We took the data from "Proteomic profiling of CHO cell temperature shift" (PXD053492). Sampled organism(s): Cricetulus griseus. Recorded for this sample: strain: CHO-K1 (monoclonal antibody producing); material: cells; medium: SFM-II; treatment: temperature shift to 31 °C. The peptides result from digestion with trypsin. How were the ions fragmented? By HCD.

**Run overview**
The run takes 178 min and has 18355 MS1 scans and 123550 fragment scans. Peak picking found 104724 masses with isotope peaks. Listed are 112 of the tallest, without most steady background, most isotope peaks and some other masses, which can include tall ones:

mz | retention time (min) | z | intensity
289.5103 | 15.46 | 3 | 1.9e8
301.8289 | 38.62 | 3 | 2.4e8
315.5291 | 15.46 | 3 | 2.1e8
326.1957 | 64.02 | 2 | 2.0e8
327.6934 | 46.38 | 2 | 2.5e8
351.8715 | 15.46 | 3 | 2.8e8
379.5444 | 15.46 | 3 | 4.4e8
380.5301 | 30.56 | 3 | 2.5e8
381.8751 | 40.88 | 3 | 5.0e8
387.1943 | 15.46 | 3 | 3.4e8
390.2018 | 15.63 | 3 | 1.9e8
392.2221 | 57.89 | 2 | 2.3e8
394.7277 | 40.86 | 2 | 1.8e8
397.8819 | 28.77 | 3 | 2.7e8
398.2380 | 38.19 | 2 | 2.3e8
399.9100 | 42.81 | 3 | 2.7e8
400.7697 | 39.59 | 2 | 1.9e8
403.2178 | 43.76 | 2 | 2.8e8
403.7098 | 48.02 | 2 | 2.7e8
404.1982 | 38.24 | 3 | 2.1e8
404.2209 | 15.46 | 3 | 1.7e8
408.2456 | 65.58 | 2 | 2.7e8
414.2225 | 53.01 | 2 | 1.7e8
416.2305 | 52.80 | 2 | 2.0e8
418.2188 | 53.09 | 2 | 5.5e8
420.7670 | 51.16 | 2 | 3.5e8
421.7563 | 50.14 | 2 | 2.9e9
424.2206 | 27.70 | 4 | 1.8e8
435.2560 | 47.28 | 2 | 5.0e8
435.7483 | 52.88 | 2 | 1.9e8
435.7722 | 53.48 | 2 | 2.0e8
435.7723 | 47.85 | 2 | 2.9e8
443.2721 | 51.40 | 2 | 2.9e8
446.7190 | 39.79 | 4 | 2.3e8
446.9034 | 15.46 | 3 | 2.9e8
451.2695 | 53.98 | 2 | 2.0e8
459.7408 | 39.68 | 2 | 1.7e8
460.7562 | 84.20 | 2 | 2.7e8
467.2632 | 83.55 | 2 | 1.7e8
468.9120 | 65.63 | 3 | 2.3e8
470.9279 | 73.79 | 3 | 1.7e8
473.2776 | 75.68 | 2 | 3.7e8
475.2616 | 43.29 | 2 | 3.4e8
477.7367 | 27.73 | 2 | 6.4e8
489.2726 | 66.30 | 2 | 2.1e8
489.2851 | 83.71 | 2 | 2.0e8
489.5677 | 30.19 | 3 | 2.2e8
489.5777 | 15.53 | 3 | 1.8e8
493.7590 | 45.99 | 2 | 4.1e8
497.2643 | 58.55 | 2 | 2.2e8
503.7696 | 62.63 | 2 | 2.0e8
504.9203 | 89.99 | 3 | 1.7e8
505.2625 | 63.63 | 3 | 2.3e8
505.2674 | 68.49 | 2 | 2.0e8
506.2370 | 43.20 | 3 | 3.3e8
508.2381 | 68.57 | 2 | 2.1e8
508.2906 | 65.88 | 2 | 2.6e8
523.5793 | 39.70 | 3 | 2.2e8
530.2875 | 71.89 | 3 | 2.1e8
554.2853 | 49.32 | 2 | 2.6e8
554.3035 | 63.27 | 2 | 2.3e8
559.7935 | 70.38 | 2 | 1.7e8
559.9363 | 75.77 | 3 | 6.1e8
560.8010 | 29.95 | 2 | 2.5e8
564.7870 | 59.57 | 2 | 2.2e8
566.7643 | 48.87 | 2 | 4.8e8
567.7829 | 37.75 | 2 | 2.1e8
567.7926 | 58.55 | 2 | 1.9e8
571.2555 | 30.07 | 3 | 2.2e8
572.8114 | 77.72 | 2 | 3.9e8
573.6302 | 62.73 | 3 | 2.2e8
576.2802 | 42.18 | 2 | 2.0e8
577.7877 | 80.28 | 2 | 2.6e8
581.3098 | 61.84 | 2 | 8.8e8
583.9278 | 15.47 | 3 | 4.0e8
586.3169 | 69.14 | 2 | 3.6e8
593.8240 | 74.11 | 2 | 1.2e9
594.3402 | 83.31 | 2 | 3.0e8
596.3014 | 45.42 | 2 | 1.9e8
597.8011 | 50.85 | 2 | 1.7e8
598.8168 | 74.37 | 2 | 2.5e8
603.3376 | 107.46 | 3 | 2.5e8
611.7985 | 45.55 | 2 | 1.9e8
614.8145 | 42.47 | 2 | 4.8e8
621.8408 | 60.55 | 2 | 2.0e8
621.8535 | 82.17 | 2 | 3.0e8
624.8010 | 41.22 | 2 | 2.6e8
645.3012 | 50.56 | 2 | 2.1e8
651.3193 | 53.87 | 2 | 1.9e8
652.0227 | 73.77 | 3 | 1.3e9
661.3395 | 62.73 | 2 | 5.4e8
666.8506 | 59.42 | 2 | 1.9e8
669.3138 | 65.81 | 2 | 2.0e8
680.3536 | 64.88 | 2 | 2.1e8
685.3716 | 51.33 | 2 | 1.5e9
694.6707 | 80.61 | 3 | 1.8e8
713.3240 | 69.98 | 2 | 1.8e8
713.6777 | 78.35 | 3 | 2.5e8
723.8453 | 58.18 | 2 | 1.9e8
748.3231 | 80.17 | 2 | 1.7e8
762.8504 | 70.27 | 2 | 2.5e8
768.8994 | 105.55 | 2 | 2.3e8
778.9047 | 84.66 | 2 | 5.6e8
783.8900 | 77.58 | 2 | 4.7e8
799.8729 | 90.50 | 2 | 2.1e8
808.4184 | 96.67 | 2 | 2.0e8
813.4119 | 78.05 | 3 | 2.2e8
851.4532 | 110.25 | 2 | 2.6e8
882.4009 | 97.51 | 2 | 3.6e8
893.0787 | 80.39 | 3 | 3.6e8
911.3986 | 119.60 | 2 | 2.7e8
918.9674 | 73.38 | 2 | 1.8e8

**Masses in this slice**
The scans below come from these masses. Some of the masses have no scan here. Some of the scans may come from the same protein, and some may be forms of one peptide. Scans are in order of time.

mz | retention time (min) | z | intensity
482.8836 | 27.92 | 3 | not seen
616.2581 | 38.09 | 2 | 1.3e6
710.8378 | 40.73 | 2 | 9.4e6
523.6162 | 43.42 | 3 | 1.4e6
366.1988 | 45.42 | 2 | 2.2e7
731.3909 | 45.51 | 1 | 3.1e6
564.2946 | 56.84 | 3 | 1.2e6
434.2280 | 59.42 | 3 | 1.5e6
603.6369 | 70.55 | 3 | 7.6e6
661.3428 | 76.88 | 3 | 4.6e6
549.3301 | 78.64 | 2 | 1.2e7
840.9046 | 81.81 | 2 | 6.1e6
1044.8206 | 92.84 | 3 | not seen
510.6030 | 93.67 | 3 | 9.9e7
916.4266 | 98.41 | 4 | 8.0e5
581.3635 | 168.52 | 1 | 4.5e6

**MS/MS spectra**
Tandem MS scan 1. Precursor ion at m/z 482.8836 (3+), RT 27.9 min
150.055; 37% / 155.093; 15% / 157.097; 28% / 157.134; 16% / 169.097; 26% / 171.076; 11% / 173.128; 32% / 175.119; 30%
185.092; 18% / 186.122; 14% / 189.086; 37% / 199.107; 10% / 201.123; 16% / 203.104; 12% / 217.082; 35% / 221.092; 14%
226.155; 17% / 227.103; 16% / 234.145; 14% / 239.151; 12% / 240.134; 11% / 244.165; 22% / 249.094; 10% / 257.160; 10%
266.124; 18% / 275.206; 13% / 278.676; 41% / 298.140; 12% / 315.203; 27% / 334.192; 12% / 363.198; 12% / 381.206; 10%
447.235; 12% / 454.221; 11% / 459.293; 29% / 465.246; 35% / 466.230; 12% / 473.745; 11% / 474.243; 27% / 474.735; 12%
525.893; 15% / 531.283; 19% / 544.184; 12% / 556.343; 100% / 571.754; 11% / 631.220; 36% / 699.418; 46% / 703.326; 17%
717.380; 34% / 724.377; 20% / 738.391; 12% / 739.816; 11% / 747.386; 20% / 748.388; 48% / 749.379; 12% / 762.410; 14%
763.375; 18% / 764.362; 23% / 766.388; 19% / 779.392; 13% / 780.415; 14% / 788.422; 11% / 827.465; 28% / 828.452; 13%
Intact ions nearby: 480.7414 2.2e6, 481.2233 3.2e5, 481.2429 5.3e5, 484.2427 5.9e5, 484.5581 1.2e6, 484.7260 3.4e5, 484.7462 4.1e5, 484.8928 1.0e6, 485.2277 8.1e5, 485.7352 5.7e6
Putative IDs:
- SPSEDDMEPPKSK - 99%
Identified fragments: 234.145 y2 | 459.293 y4 | 556.343 y5 | 278.676 y5++ | 466.230 y8++ | 185.092 b2 | 631.220 b6 | 334.192 y6-H2O++ | 157.097 a2 | 544.184 PSEDD internal

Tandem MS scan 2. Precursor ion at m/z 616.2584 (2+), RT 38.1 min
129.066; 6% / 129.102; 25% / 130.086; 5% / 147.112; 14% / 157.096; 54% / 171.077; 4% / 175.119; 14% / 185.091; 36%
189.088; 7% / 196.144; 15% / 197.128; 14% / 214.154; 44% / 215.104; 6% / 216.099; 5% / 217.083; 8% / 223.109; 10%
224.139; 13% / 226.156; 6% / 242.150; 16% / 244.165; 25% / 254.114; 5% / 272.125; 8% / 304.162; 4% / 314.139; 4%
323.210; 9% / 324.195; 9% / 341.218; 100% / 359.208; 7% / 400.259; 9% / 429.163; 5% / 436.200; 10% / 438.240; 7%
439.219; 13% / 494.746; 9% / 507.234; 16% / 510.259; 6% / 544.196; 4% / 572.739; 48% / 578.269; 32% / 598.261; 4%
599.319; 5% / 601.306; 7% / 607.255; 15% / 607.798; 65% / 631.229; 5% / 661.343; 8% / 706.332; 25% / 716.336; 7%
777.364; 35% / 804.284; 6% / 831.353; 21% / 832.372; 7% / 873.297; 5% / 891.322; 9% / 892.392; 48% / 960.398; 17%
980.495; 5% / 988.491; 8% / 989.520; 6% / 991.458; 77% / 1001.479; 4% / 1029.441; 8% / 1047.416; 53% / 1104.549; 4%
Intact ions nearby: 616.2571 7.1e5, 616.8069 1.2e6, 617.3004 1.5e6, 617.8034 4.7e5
Relative to scan 1, the neutral mass is about 215.13 Da lighter. Recurring here: scan 1's b2 and b6. Moved by the same mass: scan 1's y4 to 244.165 (y2 here), y5 to 341.218 (y3 here).
Putative IDs:
- SPSEDDMEPPK - 99%
Identified fragments: 147.112 y1 | 244.165 y2 | 341.218 y3 | 601.306 y5 | 716.336 y6 | 831.353 y7 | 960.398 y8 | 1047.416 y9 | 572.739 y10++ | 185.091 b2 | 272.125 b3 | 631.229 b6 | 129.102 y1-H2O | 130.086 y1-NH3 | 226.156 y2-H2O | 323.210 y3-H2O | 324.195 y3-NH3 | 254.114 b3-H2O | 873.297 b8-H2O | 157.096 a2 | 607.255 precursor-H2O++ | 189.088 SE-CO internal | 217.083 SE internal | 429.163 PSED internal
Probably mixed in: QIVDAQAAC(cam)TR, charge 2, m/z 616.80; its peaks: 175.119 y1 | 242.150 b2 | 507.234 y4 | 578.269 y5 | 706.332 y6 | 777.364 y7 | 892.392 y8 | 991.458 y9 | 1104.549 y10

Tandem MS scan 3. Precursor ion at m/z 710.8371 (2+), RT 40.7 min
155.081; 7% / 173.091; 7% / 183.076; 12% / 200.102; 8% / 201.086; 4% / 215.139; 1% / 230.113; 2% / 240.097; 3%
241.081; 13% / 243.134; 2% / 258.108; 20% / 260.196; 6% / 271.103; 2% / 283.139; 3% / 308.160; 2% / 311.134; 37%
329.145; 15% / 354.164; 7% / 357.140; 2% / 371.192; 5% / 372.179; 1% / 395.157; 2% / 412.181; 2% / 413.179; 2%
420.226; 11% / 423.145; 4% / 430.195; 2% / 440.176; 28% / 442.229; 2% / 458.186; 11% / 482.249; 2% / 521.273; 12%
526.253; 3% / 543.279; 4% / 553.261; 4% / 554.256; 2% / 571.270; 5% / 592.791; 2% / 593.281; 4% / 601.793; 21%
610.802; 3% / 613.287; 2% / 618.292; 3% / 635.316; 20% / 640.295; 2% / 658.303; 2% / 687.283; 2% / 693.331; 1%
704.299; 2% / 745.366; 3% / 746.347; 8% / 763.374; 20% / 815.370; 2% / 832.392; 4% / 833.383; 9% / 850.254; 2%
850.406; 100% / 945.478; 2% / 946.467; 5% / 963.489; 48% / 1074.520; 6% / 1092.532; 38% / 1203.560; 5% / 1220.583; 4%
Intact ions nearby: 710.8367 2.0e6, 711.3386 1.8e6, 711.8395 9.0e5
Putative IDs:
- EAQELSQNTC(cam)IK - 99%
Identified fragments: 260.196 y2 | 420.226 y3 | 521.273 y4 | 635.316 y5 | 763.374 y6 | 850.406 y7 | 963.489 y8 | 482.249 y8++ | 1092.532 y9 | 1220.583 y10 | 610.802 y10++ | 201.086 b2 | 329.145 b3 | 458.186 b4 | 571.270 b5 | 658.303 b6 | 618.292 y5-NH3 | 745.366 y6-H2O | 746.347 y6-NH3 | 832.392 y7-H2O | 833.383 y7-NH3 | 945.478 y8-H2O | 946.467 y8-NH3 | 1074.520 y9-H2O | 1203.560 y10-NH3 | 601.793 y10-H2O++ | 183.076 b2-H2O | 311.134 b3-H2O | 440.176 b4-H2O | 553.261 b5-H2O | 640.295 b6-H2O | 173.091 a2 | 543.279 a5 | 200.102 AQ internal | 215.139 EL-CO internal | 230.113 QE-CO internal | 240.097 QE-H2O internal | 243.134 EL internal | 258.108 QE internal | 371.192 QEL internal | 442.229 AQEL internal

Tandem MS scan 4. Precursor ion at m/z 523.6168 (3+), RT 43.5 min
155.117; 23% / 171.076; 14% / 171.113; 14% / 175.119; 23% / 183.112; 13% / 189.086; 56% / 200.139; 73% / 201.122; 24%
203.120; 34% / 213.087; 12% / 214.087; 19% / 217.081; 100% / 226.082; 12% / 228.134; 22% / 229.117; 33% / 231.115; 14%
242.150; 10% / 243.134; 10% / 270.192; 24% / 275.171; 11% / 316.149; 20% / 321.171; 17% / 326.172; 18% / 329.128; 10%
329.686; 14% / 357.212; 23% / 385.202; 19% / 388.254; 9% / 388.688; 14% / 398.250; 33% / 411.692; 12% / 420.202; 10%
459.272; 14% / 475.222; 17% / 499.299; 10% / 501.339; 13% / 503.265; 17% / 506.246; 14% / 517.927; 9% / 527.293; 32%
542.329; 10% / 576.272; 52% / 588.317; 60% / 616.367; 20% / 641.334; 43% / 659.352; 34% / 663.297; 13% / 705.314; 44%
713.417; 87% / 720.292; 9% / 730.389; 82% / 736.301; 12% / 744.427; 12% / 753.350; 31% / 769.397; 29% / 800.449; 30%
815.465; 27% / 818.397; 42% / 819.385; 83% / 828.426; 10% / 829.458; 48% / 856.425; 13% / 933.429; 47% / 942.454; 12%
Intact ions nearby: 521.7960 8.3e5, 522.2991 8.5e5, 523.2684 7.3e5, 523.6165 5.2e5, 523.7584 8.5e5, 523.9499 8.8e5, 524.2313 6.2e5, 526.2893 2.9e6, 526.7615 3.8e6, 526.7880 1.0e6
Putative IDs:
- RLQENQSPDLLQK - 99%
Identified fragments: 275.171 y2 | 388.254 y3 | 501.339 y4 | 616.367 y5 | 713.417 y6 | 357.212 y6++ | 800.449 y7 | 270.192 b2 | 398.250 b3 | 527.293 b4 | 641.334 b5 | 321.171 b5++ | 769.397 b6 | 385.202 b6++ | 856.425 b7 | 420.202 b7-NH3++ | 499.299 a4 | 828.426 a7 | 326.172 PDL internal

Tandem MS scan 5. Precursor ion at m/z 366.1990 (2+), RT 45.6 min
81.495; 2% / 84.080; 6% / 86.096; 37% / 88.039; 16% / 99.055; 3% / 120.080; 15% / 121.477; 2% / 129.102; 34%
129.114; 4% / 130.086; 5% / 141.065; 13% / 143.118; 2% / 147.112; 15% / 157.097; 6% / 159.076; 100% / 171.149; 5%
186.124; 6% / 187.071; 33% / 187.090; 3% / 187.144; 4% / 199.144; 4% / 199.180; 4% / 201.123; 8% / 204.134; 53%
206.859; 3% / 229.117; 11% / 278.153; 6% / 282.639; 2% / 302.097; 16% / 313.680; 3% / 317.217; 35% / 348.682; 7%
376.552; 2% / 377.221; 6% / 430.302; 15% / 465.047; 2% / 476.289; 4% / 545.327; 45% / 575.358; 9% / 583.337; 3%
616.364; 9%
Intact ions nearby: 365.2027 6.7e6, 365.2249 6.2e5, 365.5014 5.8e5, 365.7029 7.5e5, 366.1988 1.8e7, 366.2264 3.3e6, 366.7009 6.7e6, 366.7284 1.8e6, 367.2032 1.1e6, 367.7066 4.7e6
Putative IDs:
- DADILGK - 98%
Identified fragments: 147.112 y1 | 204.134 y2 | 317.217 y3 | 430.302 y4 | 545.327 y5 | 616.364 y6 | 187.071 b2 | 302.097 b3 | 129.102 y1-H2O | 130.086 y1-NH3 | 186.124 y2-H2O | 88.039 a1 | 159.076 a2 | 201.123 DI-CO internal | 229.117 DI internal | 84.080 imm. K-NH3 | 86.096 imm. L/I

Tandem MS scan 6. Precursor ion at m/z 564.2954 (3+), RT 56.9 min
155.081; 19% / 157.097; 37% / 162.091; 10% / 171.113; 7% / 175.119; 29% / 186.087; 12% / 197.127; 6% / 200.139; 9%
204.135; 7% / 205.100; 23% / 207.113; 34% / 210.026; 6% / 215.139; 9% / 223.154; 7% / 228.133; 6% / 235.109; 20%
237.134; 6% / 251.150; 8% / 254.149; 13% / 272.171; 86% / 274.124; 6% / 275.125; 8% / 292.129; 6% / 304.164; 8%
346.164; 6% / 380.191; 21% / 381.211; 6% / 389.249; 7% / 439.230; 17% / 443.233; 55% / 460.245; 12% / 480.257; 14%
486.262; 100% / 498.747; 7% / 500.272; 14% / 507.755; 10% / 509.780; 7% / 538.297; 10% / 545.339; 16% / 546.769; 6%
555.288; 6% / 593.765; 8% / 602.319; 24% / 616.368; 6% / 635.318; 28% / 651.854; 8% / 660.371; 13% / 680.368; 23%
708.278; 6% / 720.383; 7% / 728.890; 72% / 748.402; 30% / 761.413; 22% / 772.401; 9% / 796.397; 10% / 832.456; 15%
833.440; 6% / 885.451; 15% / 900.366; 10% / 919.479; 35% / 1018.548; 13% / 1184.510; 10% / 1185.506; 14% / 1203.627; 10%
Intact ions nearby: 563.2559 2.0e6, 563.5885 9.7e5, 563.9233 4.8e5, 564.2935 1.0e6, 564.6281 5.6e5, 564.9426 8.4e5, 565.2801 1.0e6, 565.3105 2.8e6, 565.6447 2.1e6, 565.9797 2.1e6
Putative IDs:
- FSPGVGQVSATDEIKR - 99%
Identified fragments: 175.119 y1 | 545.339 y4 | 660.371 y5 | 761.413 y6 | 381.211 y6++ | 832.456 y7 | 919.479 y8 | 460.245 y8++ | 1018.548 y9 | 509.780 y9++ | 1203.627 y11 | 602.319 y11++ | 651.854 y12++ | 680.368 y13++ | 728.890 y14++ | 486.262 y14+++ | 235.109 b2 | 772.401 b8 | 200.139 y3-NH3++ | 720.383 y14-NH3++ | 207.113 a2 | 304.164 a3 | 254.149 PGV internal | 439.230 PGVGQ internal | 538.297 PGVGQV internal

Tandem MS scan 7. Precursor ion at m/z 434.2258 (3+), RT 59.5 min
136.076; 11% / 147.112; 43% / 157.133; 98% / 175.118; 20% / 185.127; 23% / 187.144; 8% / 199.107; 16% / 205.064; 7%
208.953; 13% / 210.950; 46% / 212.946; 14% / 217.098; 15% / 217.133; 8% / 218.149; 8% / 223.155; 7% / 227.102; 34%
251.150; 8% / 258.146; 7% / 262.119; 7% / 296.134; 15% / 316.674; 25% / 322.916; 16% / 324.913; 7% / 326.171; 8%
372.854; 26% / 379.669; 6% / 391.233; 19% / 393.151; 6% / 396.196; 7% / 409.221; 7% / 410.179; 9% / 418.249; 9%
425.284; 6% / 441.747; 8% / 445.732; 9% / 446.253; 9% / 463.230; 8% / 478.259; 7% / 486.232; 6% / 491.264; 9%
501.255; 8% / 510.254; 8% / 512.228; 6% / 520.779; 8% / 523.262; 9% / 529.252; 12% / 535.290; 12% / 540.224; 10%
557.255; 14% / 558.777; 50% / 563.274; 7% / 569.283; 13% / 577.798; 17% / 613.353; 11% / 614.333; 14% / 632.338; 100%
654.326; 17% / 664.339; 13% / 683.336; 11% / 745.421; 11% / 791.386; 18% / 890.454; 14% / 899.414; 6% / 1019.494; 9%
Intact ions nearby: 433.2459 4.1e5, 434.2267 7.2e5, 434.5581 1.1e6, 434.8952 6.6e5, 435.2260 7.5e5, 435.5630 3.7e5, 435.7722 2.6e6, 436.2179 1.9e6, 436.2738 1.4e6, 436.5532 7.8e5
Putative IDs:
- ALPEVHYC(cam)LAK - 99%
Identified fragments: 147.112 y1 | 218.149 y2 | 491.264 y4 | 654.326 y5 | 791.386 y6 | 396.196 y6++ | 890.454 y7 | 445.732 y7++ | 1019.494 y8 | 510.254 y8++ | 558.777 y9++ | 372.854 y9+++ | 185.127 b2 | 157.133 a2 | 326.171 PEV internal | 463.230 PEVH internal | 136.076 imm. Y

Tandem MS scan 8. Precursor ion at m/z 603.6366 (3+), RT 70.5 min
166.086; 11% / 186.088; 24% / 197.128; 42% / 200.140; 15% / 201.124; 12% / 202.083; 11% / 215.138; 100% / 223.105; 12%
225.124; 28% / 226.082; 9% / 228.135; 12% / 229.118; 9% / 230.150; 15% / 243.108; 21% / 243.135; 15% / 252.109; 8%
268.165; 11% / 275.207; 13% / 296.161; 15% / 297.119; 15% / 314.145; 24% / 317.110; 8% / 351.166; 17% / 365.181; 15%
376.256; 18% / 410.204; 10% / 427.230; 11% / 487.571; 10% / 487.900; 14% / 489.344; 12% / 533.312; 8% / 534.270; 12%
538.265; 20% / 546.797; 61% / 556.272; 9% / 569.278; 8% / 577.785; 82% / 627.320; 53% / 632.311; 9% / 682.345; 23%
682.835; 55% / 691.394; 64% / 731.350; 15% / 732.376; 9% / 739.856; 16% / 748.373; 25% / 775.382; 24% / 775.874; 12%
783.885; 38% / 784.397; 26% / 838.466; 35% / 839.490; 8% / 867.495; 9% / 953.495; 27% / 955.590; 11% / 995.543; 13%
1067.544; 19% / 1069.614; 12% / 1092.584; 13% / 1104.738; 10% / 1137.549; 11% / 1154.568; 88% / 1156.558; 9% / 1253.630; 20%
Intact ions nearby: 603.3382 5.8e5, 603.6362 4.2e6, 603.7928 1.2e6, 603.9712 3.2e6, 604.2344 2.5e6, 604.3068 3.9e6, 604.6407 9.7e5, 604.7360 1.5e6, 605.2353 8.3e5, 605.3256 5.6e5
Putative IDs:
- ELANQVSNDFSDITKK - 99%
Identified fragments: 275.207 y2 | 376.256 y3 | 489.344 y4 | 691.394 y6 | 838.466 y7 | 953.495 y8 | 1067.544 y9 | 534.270 y9++ | 1154.568 y10 | 577.785 y10++ | 1253.630 y11 | 627.320 y11++ | 748.373 y13++ | 783.885 y14++ | 243.135 b2 | 556.272 b5 | 1137.549 y10-NH3 | 569.278 y10-NH3++ | 682.345 y12-H2O++ | 682.835 y12-NH3++ | 739.856 y13-NH3++ | 775.382 y14-NH3++ | 225.124 b2-H2O | 296.161 b3-H2O | 410.204 b4-H2O | 538.265 b5-H2O | 215.138 a2 | 186.088 AN internal | 200.140 QV-CO internal | 201.124 DI-CO internal | 202.083 SN internal | 228.135 QV internal | 229.118 DI internal | 230.150 TK internal | 243.108 NQ internal | 314.145 ANQ internal | 317.110 SND internal | 427.230 LANQ internal

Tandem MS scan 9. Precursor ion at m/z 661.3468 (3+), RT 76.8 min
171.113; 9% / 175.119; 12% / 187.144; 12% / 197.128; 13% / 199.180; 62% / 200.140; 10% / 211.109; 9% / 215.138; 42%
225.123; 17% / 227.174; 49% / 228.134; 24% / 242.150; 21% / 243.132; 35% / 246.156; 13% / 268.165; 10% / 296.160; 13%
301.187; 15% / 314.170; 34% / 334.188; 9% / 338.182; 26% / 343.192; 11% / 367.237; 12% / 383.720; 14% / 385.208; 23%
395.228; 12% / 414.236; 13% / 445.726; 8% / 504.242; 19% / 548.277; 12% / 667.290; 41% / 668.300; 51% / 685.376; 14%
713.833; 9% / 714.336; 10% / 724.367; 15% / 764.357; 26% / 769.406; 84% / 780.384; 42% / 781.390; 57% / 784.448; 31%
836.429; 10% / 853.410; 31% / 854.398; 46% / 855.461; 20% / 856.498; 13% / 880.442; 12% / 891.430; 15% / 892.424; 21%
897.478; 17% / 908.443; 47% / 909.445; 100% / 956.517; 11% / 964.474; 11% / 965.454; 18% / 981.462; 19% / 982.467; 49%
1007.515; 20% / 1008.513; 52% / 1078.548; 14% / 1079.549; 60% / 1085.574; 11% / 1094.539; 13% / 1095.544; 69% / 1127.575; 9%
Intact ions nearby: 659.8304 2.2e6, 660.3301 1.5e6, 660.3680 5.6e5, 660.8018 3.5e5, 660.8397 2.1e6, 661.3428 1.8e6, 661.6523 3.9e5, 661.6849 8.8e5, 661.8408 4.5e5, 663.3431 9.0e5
Putative IDs:
- RWQLTVATEQPELEGPK - 98%
Identified fragments: 301.187 y3 | 769.406 y7 | 385.208 y7++ | 897.478 y8 | 1127.575 y10 | 343.192 b2 | 685.376 b5 | 784.448 b6 | 956.517 b8 | 1085.574 b9 | 880.442 y8-NH3 | 1008.513 y9-H2O | 334.188 b5-H2O++ | 383.720 b6-H2O++ | 909.445 b16-H2O++
Probably mixed in: ELAVQIYEEAR, charge 2, m/z 660.84; its peaks: 175.119 y1 | 243.132 b2 | 246.156 y2 | 314.170 b3 | 504.242 y4 | 780.384 y6 | 908.443 y7 | 1007.515 y8 | 1078.548 y9

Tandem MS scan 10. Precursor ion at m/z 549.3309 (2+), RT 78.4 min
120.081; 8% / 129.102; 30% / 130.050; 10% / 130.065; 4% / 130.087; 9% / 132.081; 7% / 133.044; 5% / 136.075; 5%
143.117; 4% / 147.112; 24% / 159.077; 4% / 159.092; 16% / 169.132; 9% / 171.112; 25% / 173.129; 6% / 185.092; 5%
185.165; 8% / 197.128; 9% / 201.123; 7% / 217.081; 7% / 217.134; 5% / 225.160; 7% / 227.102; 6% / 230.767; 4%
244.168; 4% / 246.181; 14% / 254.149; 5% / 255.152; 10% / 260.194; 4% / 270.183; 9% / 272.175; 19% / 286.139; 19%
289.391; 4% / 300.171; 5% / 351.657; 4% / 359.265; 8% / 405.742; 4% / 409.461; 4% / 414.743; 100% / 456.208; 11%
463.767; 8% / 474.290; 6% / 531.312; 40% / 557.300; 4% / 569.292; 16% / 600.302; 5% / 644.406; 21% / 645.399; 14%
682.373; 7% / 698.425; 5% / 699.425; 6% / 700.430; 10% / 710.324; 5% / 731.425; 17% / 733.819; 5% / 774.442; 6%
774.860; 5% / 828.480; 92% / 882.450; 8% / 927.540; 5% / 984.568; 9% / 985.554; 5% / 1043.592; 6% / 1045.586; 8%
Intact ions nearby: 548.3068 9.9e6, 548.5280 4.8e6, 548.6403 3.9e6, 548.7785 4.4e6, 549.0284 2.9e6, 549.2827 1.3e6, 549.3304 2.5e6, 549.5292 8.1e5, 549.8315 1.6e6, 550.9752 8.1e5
Putative IDs:
- IGVPSAAEIIK - 99%
Identified fragments: 147.112 y1 | 260.194 y2 | 731.425 y7 | 828.480 y8 | 414.743 y8++ | 927.540 y9 | 984.568 y10 | 171.112 b2 | 270.183 b3 | 129.102 y1-H2O | 130.087 y1-NH3 | 405.742 y8-H2O++ | 143.117 a2 | 159.077 SA internal | 169.132 VP-CO internal | 185.092 PS internal | 197.128 VP internal | 254.149 GVP internal | 456.208 PSAAE internal | 569.292 PSAAEI internal

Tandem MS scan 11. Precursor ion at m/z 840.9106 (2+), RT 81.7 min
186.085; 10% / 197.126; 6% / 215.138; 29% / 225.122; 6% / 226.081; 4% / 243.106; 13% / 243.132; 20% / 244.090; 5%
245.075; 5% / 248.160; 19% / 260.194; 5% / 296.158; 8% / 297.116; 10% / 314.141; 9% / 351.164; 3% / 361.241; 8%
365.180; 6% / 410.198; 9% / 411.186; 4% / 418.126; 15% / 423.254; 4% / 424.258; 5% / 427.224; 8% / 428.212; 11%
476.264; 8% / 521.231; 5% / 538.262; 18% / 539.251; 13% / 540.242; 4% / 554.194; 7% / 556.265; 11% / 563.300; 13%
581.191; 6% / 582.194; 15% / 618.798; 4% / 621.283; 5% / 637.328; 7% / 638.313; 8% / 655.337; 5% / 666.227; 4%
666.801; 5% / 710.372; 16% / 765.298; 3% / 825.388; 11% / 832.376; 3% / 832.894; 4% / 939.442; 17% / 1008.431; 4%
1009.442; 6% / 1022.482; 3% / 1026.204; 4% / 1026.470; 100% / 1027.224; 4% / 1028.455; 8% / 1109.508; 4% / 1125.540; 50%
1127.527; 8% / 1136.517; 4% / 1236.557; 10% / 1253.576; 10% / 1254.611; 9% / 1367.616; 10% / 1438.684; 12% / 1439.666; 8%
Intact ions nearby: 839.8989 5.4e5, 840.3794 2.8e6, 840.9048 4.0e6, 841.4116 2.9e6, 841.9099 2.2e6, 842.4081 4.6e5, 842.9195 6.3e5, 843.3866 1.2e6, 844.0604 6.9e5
Compared with scan 8, this peptide measures about 128.08 Da lighter. Recurring here: scan 8's b2 and b5. Moved by the same mass: that scan's y6 to 563.300 (y5 here), y7 to 710.372 (y6 here), y9 to 939.442 (y8 here), y10 to 1026.470 (y9 here), y11 to 1125.540 (y10 here).
Putative IDs:
- ELANQVSNDFSDITK - 90%
Identified fragments: 248.160 y2 | 361.241 y3 | 476.264 y4 | 563.300 y5 | 710.372 y6 | 825.388 y7 | 939.442 y8 | 1026.470 y9 | 1125.540 y10 | 1253.576 y11 | 1367.616 y12 | 1438.684 y13 | 243.132 b2 | 428.212 b4 | 556.265 b5 | 655.337 b6 | 1009.442 y9-NH3 | 1236.557 y11-NH3 | 618.798 y11-NH3++ | 225.122 b2-H2O | 296.158 b3-H2O | 410.198 b4-H2O | 411.186 b4-NH3 | 538.262 b5-H2O | 539.251 b5-NH3 | 637.328 b6-H2O | 638.313 b6-NH3 | 215.138 a2 | 832.376 precursor-NH3++ | 186.085 AN internal | 243.106 NQ internal

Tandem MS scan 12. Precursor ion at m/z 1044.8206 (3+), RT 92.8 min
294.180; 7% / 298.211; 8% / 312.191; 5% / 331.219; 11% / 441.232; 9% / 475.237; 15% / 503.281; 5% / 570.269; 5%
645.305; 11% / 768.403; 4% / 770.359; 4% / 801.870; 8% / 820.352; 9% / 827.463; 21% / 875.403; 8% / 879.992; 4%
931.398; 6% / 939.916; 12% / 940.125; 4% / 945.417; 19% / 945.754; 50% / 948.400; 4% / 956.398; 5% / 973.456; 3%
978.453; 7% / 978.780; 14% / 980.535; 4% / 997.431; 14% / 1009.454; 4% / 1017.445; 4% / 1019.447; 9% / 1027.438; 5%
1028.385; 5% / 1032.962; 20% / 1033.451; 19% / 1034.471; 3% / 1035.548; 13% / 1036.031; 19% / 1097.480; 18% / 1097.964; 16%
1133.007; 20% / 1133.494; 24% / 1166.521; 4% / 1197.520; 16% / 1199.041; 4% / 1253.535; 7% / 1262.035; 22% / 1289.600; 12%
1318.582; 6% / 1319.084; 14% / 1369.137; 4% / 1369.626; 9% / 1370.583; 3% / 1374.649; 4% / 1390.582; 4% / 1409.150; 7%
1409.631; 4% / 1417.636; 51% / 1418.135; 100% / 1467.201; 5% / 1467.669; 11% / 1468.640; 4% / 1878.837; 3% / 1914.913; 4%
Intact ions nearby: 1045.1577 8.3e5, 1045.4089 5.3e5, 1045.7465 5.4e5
Putative IDs:
- VVVPTIEEAEADEFPTDGEVTAQEEDRR selected as M+1 - 90%
Identified fragments: 331.219 y2 | 1289.600 y11 | 645.305 y11++ | 801.870 y14++ | 875.403 y15++ | 1878.837 y16 | 939.916 y16++ | 997.431 y17++ | 1032.962 y18++ | 1097.480 y19++ | 1133.007 y20++ | 1197.520 y21++ | 1262.035 y22++ | 1318.582 y23++ | 1417.636 y25++ | 945.417 y25+++ | 298.211 b3 | 931.398 y16-NH3++ | 1253.535 y22-NH3++ | 294.180 PTI-H2O internal | 312.191 PTI internal | 441.232 PTIE internal | 945.754 y25+++ iso1 | 1319.084 y23++ iso1 | 1418.135 y25++ iso1

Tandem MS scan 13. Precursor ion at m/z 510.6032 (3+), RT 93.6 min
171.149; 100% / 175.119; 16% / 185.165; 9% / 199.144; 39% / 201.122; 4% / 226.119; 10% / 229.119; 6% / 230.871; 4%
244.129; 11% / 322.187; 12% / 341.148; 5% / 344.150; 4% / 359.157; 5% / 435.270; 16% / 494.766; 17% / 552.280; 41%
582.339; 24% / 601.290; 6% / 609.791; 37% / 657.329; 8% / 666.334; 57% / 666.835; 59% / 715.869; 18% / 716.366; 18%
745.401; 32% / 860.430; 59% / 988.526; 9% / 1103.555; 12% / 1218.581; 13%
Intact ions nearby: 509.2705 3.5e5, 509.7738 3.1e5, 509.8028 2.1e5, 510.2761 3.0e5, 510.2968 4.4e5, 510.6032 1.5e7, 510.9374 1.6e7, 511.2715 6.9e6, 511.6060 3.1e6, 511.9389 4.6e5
Putative IDs:
- VVLDDKDYFLFR - 99%
Identified fragments: 175.119 y1 | 322.187 y2 | 435.270 y3 | 582.339 y4 | 745.401 y5 | 860.430 y6 | 988.526 y7 | 494.766 y7++ | 1103.555 y8 | 552.280 y8++ | 1218.581 y9 | 609.791 y9++ | 666.334 y10++ | 715.869 y11++ | 199.144 b2 | 657.329 y10-H2O++ | 171.149 a2 | 201.122 LD-CO internal | 229.119 LD internal | 244.129 DK internal | 359.157 DDK internal | 666.835 y10++ iso1 | 716.366 y11++ iso1

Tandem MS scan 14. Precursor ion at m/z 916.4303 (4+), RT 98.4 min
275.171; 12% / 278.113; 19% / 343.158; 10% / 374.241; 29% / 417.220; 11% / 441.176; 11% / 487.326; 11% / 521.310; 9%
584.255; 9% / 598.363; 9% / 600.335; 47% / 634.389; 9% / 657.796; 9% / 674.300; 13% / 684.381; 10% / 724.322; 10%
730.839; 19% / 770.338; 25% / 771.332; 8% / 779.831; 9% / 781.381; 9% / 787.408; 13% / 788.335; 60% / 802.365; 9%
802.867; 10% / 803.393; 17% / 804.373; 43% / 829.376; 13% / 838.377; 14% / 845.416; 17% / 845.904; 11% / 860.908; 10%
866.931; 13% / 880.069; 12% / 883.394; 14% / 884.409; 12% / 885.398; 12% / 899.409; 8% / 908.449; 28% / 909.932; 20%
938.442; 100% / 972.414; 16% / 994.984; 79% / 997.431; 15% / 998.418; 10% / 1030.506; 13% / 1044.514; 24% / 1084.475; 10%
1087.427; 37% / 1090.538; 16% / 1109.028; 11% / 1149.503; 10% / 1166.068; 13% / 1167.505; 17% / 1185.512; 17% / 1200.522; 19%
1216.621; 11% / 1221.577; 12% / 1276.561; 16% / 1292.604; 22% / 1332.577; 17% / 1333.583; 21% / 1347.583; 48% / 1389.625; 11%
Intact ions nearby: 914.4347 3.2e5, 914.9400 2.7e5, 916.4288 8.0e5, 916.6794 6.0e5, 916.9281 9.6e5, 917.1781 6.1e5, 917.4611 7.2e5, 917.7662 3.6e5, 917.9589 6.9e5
Putative IDs:
- N(deam)GFSHPELNSTFNEVIGEESSSEAEKEIPVEQK - 80%
- anything else - 20%
Identified fragments: 275.171 y2 | 600.335 y5 | 845.416 y15++ | 909.932 y16++ | 938.442 y17++ | 994.984 y18++ | 1044.514 y19++ | 1109.028 y20++ | 1166.068 y21++ | 883.394 b8 | 997.431 b9 | 1084.475 b10 | 1185.512 b11 | 1332.577 b12 | 788.335 b14++ | 1167.505 b11-H2O | 584.255 b11-H2O++ | 657.796 b12-H2O++ | 779.831 b14-NH3++ | 885.398 b16-H2O++ | 343.158 NEV internal | 1333.583 b12 iso1

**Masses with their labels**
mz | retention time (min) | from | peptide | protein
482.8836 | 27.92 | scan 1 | SPSEDDMEPPKSK | Nucleolar RNA helicase 2 (A0A8C2MB35)
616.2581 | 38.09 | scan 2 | SPSEDDMEPPK | Nucleolar RNA helicase 2 (A0A8C2MB35)
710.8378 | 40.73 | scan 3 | EAQELSQNTC(cam)IK | Nucleolar RNA helicase 2 (A0A8C2MB35)
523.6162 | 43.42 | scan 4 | RLQENQSPDLLQK | Endoplasmic reticulum lectin (A0A061IMM8)
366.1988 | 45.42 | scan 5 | DADILGK | 10 kDa heat shock protein, mitochondrial (A0A061ID29)
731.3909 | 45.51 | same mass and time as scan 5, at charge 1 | DADILGK | 10 kDa heat shock protein, mitochondrial (A0A061ID29)
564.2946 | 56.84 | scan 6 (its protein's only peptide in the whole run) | FSPGVGQVSATDEIKR | Ubr2 (rests on one peptide)
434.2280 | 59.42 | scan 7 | ALPEVHYC(cam)LAK | Galt
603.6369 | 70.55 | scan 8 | ELANQVSNDFSDITKK | Nucleolar RNA helicase 2 (A0A8C2MB35)
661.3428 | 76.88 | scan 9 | RWQLTVATEQPELEGPK | Nucleolar RNA helicase 2 (A0A8C2MB35)
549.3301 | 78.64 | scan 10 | IGVPSAAEIIK | Nucleolar RNA helicase 2 (A0A8C2MB35)
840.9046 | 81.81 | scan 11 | ELANQVSNDFSDITK | Nucleolar RNA helicase 2 (A0A8C2MB35)
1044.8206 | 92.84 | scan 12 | VVVPTIEEAEADEFPTDGEVTAQEEDRR selected as M+1 | Pes1
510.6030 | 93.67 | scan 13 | VVLDDKDYFLFR | 10 kDa heat shock protein, mitochondrial (A0A061ID29)
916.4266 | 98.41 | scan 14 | N(deam)GFSHPELNSTFNEVIGEESSSEAEKEIPVEQK (uncertain) | Nucleolar RNA helicase 2 (A0A8C2MB35), if the peptide is right
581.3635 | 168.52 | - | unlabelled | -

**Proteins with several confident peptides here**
- Scans 1, 2, 3, 8, 9, 10 and 11: 7 peptides of Nucleolar RNA helicase 2 (LOC100774208, A0A8C2MB35). These scans cover residues 59-71, 266-281, 445-456, 558-568 and 697-713 of its 772 residues. Scan 14 may belong here too.
- Scans 5 and 13: 2 peptides of 10 kDa heat shock protein, mitochondrial (H671_2g6480, A0A061ID29). These scans cover residues 98-116 of its 119 residues.